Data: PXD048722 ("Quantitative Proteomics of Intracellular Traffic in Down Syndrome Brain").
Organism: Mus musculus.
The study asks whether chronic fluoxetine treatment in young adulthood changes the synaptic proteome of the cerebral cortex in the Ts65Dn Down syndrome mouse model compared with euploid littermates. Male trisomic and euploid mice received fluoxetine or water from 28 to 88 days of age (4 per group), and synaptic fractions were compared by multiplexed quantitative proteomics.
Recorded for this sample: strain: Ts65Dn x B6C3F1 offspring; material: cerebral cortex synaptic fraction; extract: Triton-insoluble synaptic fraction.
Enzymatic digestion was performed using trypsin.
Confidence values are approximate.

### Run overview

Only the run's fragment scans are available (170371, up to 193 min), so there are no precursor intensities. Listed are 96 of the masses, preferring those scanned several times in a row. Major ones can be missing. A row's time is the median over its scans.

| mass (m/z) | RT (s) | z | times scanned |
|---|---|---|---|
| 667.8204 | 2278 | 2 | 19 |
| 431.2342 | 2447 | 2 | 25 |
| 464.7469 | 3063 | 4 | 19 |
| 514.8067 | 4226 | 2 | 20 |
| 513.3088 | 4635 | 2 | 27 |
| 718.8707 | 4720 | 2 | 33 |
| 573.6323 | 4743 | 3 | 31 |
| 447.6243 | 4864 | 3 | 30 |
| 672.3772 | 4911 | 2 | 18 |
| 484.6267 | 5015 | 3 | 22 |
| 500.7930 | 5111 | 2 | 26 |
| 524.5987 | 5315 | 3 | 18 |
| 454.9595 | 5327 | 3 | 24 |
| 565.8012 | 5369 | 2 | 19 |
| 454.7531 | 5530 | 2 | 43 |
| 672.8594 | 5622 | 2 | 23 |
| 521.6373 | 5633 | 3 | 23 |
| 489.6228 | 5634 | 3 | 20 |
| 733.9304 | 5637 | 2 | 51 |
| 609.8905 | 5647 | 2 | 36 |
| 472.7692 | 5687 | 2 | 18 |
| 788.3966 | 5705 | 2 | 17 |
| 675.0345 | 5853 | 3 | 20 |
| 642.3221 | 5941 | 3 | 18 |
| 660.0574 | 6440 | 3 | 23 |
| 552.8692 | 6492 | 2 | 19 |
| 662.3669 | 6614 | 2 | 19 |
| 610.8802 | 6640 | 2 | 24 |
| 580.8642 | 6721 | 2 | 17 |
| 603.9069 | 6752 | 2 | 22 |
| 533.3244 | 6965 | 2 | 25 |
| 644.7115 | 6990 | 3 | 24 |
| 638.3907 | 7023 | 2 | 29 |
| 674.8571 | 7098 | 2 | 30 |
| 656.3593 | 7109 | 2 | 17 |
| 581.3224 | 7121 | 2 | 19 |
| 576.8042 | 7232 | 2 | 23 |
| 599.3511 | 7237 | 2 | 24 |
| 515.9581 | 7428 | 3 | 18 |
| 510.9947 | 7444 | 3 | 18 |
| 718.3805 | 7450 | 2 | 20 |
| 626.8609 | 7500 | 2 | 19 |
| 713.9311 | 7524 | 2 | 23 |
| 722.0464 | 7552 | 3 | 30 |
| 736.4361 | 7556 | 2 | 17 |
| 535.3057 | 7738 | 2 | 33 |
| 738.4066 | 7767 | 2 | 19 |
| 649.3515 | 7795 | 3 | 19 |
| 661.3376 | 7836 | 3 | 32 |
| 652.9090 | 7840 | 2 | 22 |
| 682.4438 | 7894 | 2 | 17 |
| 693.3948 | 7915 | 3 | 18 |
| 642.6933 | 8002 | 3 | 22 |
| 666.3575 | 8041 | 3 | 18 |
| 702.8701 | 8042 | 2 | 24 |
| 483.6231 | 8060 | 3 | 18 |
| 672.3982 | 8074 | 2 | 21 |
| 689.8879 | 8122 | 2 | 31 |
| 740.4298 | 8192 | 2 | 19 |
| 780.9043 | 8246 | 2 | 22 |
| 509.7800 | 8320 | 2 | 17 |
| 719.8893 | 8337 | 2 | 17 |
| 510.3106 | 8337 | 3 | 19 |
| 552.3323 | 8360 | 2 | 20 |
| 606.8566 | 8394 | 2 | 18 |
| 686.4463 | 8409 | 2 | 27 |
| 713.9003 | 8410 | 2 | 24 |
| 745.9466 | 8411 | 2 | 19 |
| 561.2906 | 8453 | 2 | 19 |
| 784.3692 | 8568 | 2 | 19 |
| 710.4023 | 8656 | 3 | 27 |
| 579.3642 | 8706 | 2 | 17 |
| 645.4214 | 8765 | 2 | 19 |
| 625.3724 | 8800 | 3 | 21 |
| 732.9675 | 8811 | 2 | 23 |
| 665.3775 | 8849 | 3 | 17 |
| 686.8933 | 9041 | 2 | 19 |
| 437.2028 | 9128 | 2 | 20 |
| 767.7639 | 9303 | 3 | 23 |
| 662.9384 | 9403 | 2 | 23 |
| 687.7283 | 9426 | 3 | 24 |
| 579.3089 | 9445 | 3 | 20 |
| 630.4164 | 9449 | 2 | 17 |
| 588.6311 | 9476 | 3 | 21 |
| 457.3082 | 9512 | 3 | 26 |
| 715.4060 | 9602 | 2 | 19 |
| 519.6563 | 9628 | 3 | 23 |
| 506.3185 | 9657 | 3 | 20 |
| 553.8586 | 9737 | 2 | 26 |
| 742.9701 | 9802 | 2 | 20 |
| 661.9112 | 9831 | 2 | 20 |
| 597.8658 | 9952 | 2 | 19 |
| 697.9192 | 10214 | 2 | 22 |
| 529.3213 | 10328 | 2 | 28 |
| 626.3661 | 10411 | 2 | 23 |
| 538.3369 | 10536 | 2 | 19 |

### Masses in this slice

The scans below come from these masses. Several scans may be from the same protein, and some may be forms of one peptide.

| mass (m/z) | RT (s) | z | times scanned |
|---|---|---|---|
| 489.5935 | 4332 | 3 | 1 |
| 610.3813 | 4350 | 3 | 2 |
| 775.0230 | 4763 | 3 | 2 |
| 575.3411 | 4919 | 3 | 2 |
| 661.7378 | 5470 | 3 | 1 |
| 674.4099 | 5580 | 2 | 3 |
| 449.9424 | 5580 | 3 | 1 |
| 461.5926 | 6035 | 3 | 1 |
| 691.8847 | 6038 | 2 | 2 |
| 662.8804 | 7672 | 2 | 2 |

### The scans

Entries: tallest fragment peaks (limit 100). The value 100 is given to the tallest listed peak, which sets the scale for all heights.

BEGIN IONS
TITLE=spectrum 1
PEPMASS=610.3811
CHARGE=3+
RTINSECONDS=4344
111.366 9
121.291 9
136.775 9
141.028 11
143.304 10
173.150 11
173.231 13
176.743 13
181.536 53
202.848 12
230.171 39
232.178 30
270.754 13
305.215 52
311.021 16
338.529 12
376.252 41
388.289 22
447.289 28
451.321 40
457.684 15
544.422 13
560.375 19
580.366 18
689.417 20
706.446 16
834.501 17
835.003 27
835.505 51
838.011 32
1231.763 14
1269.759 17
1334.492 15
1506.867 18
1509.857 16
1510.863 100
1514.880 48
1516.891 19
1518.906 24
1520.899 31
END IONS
Explained peaks: 451.321 = y1+, 580.366 = y2+, 1269.759 = y5+, 376.252 = b1+, 447.289 = b2+, 560.375 = b3+, 689.417 = b4+, 1231.763 = b6-H2O+, 305.215 = cleaved tag
Likeliest peptide: [TMTpro]-AALEK[TMTpro]QEK[TMTpro] (very high, 99%)

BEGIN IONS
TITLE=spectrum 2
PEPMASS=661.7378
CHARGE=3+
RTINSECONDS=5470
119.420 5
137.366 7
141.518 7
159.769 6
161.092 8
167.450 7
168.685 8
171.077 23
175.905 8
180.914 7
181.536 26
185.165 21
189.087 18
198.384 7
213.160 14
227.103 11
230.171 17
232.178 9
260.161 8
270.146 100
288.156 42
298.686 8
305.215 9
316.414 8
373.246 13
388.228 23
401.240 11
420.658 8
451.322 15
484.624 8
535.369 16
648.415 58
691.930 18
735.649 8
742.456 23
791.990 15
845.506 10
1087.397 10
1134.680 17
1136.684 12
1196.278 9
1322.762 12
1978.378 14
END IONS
Explained peaks: 451.322 = y1+, 535.369 = y4++, 648.415 = y6++, 691.930 = y7++, 742.456 = y8++, 791.990 = y9++, 189.087 = b2+, 288.156 = b3+, 401.240 = b4+, 171.077 = b2-H2O+, 270.146 = b3-H2O+, 161.092 = a2+, 260.161 = a3+, 373.246 = a4+, 185.165 = internal VI-CO, 213.160 = internal VI, 227.103 = internal PE, 845.506 = internal PESVK[TMTpro], 305.215 = cleaved tag
Likeliest peptide: TSVIVTSPESVK[TMTpro]K[TMTpro] (very high, 99%)

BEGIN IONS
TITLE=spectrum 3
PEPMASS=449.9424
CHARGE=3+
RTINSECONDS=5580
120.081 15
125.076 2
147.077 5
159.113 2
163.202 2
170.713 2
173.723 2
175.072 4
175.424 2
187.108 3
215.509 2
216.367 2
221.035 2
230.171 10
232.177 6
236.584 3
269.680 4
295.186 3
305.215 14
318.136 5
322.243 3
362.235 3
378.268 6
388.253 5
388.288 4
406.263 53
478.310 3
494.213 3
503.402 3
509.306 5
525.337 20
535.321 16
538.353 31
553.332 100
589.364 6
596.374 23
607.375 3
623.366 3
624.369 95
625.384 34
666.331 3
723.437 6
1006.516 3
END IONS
Explained peaks: 538.353 = y2+, 269.680 = y2++, 625.384 = y3+, 406.263 = b1+, 553.332 = b2+, 624.369 = b3+, 723.437 = b4+, 607.375 = y3-H2O+, 535.321 = b2-H2O+, 378.268 = a1+, 525.337 = a2+, 596.374 = a3+, 147.077 = internal SS-CO, 159.113 = internal VS-CO, 175.072 = internal SS, 187.108 = internal VS, 120.081 = imm F, 305.215 = cleaved tag
Likeliest peptide: [TMTpro]-TFAVSSK[TMTpro] (high, 95%)

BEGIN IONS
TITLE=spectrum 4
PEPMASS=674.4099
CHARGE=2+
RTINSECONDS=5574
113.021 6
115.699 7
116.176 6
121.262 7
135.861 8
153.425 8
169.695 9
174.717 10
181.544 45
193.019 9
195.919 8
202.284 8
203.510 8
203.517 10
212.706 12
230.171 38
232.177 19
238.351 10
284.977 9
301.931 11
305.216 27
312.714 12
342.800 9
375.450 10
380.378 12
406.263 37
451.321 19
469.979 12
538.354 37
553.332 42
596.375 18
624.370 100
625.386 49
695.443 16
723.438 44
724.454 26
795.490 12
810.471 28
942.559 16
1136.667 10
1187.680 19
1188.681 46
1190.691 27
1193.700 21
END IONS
The same neutral mass as scan 3, in a different charge state and at about the same time. The peaks in common include scan 3's b1+, b2+, b3+, b4+, y2+ and y3+.
Explained peaks: 451.321 = y1+, 538.354 = y2+, 625.386 = y3+, 724.454 = y4+, 795.490 = y5+, 942.559 = y6+, 406.263 = b1+, 553.332 = b2+, 624.370 = b3+, 723.438 = b4+, 810.471 = b5+, 596.375 = a3+, 695.443 = a4+, 305.216 = cleaved tag
Likeliest peptide: [TMTpro]-TFAVSSK[TMTpro] (very high, 99%)

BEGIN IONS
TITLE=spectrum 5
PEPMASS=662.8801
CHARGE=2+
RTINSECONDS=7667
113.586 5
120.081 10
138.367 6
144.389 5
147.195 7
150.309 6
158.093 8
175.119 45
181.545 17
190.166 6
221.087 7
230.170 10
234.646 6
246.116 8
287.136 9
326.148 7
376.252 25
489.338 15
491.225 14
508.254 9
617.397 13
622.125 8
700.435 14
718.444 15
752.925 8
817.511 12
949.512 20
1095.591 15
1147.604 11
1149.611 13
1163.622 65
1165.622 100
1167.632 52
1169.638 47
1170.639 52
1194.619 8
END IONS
Explained peaks: 175.119 = y1+, 508.254 = y4+, 949.512 = y8+, 376.252 = b1+, 489.338 = b2+, 617.397 = b3+, 718.444 = b4+, 817.511 = b5+, 158.093 = y1-NH3+, 287.136 = y2-NH3+, 491.225 = y4-NH3+, 246.116 = y4-NH3++, 700.435 = b4-H2O+, 120.081 = imm F
Likeliest peptide: [TMTpro]-ALQTVFGER (very high, 99%)

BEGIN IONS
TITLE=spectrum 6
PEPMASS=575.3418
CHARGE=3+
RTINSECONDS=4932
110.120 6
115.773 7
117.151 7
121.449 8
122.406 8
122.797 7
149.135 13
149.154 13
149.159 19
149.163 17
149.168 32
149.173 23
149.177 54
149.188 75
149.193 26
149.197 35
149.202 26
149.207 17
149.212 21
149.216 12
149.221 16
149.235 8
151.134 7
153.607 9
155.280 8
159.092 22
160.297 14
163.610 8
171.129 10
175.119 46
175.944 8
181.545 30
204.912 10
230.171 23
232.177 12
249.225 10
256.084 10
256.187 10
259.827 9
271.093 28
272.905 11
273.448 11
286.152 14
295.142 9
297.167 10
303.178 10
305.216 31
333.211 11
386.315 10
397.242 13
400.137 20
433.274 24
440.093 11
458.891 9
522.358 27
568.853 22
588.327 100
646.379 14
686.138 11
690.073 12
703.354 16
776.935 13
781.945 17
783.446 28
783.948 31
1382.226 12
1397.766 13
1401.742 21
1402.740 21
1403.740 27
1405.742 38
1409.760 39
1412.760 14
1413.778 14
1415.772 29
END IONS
Explained peaks: 175.119 = y1+, 303.178 = y2+, 588.327 = y4+, 703.354 = y5+, 646.379 = y8++, 433.274 = b1+, 568.853 = b5++, 286.152 = y2-NH3+, 159.092 = imm W, 305.216 = cleaved tag
Likeliest peptide: [TMTpro]-QVGK[TMTpro]DWVQR (very high, 98%)

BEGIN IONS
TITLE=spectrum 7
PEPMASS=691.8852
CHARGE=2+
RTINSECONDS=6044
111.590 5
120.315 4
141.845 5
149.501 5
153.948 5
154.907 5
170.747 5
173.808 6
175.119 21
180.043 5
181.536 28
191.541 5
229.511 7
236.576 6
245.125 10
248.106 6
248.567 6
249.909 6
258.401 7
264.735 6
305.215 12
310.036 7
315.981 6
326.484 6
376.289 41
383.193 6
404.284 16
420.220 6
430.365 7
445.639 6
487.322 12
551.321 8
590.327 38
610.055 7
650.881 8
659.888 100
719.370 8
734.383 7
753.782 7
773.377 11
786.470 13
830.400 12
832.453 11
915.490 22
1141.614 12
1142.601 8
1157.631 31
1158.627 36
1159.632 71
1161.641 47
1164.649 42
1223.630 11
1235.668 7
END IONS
Explained peaks: 175.119 = y1+, 420.220 = y4+, 590.327 = y6+, 719.370 = y7+, 832.453 = y8+, 404.284 = b1+, 551.321 = b2+, 245.125 = y2-NH3+, 915.490 = y9-CH4SO+, 487.322 = b2-CH4SO+, 786.470 = b5-CH4SO+, 376.289 = a1+, 659.888 = prec-CH4SO++, 305.215 = cleaved tag
Likeliest peptide: [TMTpro]-VM[Oxidation]LEGISASR (very high, 99%)

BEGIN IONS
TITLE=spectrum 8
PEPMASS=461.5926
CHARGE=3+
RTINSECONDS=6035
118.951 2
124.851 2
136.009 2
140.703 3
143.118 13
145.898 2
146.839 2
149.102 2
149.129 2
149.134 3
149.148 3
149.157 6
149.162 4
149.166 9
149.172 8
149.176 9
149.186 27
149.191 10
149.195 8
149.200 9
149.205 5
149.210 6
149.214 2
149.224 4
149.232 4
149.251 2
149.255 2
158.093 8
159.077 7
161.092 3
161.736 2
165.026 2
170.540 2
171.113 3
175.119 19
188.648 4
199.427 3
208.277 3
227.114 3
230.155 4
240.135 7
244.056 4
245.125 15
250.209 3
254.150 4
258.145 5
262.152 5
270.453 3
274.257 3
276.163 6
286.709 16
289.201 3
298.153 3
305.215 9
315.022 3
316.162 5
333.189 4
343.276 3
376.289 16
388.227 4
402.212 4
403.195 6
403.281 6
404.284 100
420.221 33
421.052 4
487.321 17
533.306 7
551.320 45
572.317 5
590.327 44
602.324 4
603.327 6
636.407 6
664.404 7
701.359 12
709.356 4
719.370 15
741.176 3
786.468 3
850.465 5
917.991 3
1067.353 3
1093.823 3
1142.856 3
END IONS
Same neutral mass as scan 7, at another charge and at about the same time. Shared peaks include that scan's b1+, b2+, y1+, y4+, y6+ and y7+.
Explained peaks: 175.119 = y1+, 262.152 = y2+, 333.189 = y3+, 420.221 = y4+, 533.306 = y5+, 590.327 = y6+, 719.370 = y7+, 404.284 = b1+, 551.320 = b2+, 664.404 = b3+, 850.465 = b5+, 158.093 = y1-NH3+, 245.125 = y2-NH3+, 316.162 = y3-NH3+, 402.212 = y4-H2O+, 403.195 = y4-NH3+, 572.317 = y6-H2O+, 701.359 = y7-H2O+, 487.321 = b2-CH4SO+, 786.468 = b5-CH4SO+, 376.289 = a1+, 636.407 = a3+, 143.118 = internal GI-CO, 159.077 = internal SA, 171.113 = internal GI, 240.135 = internal GIS-H2O, 258.145 = internal GIS, 305.215 = cleaved tag
Likeliest peptide: [TMTpro]-VM[Oxidation]LEGISASR (very high, 99%)

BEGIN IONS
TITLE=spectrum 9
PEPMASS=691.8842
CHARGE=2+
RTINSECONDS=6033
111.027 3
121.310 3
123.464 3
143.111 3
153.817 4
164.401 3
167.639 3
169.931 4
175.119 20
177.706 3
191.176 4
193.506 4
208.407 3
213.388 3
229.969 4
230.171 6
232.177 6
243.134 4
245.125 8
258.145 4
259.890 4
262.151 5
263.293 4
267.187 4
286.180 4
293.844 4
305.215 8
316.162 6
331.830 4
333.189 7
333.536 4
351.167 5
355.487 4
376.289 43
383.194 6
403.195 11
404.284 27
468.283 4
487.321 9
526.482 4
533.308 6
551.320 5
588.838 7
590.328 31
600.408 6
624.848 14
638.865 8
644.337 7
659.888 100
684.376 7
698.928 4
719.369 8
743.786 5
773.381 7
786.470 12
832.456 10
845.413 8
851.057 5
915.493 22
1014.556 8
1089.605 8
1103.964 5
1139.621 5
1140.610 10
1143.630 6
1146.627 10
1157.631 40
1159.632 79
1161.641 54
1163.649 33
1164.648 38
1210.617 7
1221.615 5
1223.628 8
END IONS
The same precursor as scan 7 and at about the same time. Shared peaks include that scan's b1+, b2+, y1+, y6+, y7+ and y8+.
Explained peaks: 175.119 = y1+, 262.151 = y2+, 333.189 = y3+, 533.308 = y5+, 590.328 = y6+, 719.369 = y7+, 832.456 = y8+, 404.284 = b1+, 551.320 = b2+, 245.125 = y2-NH3+, 316.162 = y3-NH3+, 403.195 = y4-NH3+, 915.493 = y9-CH4SO+, 487.321 = b2-CH4SO+, 600.408 = b3-CH4SO+, 786.470 = b5-CH4SO+, 376.289 = a1+, 659.888 = prec-CH4SO++, 258.145 = internal GIS, 305.215 = cleaved tag
Likeliest peptide: [TMTpro]-VM[Oxidation]LEGISASR (very high, 99%)

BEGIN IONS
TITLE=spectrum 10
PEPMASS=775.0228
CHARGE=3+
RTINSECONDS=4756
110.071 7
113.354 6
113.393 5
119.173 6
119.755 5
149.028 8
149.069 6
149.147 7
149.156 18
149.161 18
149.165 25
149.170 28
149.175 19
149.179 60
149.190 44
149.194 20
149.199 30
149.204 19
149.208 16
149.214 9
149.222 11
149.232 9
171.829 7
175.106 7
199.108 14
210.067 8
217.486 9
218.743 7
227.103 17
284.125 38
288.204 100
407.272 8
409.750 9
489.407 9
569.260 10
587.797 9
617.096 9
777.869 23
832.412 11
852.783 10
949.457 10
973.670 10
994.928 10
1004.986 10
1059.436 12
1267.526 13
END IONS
Explained peaks: 288.204 = y2+, 832.412 = y8+, 587.797 = y11++, 777.869 = y15++, 284.125 = internal PEG, 569.260 = internal PEGLGD, 110.071 = imm H
Likeliest peptide: [Acetyl]-SAPEGLGDAHGDADRGDLSGDLR (low, 60%); else something unlisted (low, 40%)

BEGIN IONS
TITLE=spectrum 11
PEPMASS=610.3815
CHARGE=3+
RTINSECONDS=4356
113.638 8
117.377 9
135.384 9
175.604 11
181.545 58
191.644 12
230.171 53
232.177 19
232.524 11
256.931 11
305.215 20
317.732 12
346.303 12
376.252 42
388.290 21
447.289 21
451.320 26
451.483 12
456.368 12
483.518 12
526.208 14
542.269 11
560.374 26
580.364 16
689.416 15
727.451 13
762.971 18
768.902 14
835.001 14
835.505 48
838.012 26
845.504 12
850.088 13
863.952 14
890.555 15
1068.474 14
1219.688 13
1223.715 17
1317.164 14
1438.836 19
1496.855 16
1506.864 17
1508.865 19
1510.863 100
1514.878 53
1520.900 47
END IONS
The same precursor as scan 1 and at about the same time. Shared peaks include scan 1's b1+, b2+, b3+, b4+, y1+ and y2+.
Explained peaks: 451.320 = y1+, 580.364 = y2+, 727.451 = y7++, 376.252 = b1+, 447.289 = b2+, 560.374 = b3+, 689.416 = b4+, 305.215 = cleaved tag
Likeliest peptide: [TMTpro]-AALEK[TMTpro]QEK[TMTpro] (very high, 99%)

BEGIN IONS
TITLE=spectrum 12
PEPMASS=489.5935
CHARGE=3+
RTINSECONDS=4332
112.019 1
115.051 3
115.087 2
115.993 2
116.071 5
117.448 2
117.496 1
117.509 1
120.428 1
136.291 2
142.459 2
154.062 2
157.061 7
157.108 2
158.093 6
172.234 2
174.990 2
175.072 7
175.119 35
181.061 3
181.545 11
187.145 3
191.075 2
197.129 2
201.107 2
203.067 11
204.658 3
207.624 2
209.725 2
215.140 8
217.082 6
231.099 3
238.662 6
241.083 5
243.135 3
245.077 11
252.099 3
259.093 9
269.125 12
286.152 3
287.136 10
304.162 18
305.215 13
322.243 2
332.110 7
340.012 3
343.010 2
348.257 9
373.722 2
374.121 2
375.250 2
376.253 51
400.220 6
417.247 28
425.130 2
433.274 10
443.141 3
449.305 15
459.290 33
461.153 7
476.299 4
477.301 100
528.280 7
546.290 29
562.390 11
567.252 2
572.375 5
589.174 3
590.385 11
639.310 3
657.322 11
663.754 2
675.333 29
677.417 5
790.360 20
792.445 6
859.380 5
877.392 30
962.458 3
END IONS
Explained peaks: 175.119 = y1+, 304.162 = y2+, 417.247 = y3+, 546.290 = y4+, 675.333 = y5+, 790.360 = y6+, 877.392 = y7+, 376.253 = b1+, 477.301 = b2+, 590.385 = b3+, 677.417 = b4+, 792.445 = b5+, 157.108 = y1-H2O+, 158.093 = y1-NH3+, 286.152 = y2-H2O+, 287.136 = y2-NH3+, 400.220 = y3-NH3+, 528.280 = y4-H2O+, 657.322 = y5-H2O+, 859.380 = y7-H2O+, 459.290 = b2-H2O+, 572.375 = b3-H2O+, 348.257 = a1+, 449.305 = a2+, 562.390 = a3+, 175.072 = internal SD-CO, 187.145 = internal TI-CO, 197.129 = internal TI-H2O, 203.067 = internal SD, 215.140 = internal TI, 217.082 = internal DE-CO, 231.099 = internal EE-CO, 241.083 = internal EE-H2O, 243.135 = internal EI, 245.077 = internal DE, 259.093 = internal EE, 332.110 = internal SDE, 374.121 = internal DEE, 461.153 = internal SDEE, 305.215 = cleaved tag
Likeliest peptide: [TMTpro]-ATISDEEIER (very high, 99%)

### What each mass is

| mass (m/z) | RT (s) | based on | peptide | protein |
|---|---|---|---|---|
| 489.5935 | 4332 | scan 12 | [TMTpro]-ATISDEEIER | Chmp2b |
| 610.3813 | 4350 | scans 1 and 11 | [TMTpro]-AALEK[TMTpro]QEK[TMTpro] | Chmp2b |
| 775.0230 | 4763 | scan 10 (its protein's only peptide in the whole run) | [Acetyl]-SAPEGLGDAHGDADRGDLSGDLR (uncertain) | Acot8, if the peptide is right (rests on one peptide) |
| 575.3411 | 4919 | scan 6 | [TMTpro]-QVGK[TMTpro]DWVQR | Cyp46a1 |
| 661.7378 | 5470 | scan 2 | TSVIVTSPESVK[TMTpro]K[TMTpro] | Cyp46a1 |
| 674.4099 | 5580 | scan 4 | [TMTpro]-TFAVSSK[TMTpro] | Chmp2b |
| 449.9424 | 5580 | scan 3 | [TMTpro]-TFAVSSK[TMTpro] | Chmp2b |
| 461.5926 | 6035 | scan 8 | [TMTpro]-VM[Oxidation]LEGISASR | Cyp46a1 |
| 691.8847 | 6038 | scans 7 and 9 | [TMTpro]-VM[Oxidation]LEGISASR | Cyp46a1 |
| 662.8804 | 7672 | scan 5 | [TMTpro]-ALQTVFGER | Cyp46a1 |

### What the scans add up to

- Scans 1, 3, 4, 11 and 12: 3 peptides of Charged multivesicular body protein 2b (Chmp2b, Q8BJF9). These scans cover residues 33-40, 75-81 and 196-205 of its 213 residues.
- Scans 2, 5, 6, 7, 8 and 9: 4 peptides of Cholesterol 24-hydroxylase (Cyp46a1, Q9WVK8). These scans cover residues 83-95, 111-119, 217-226 and 252-260 of its 500 residues.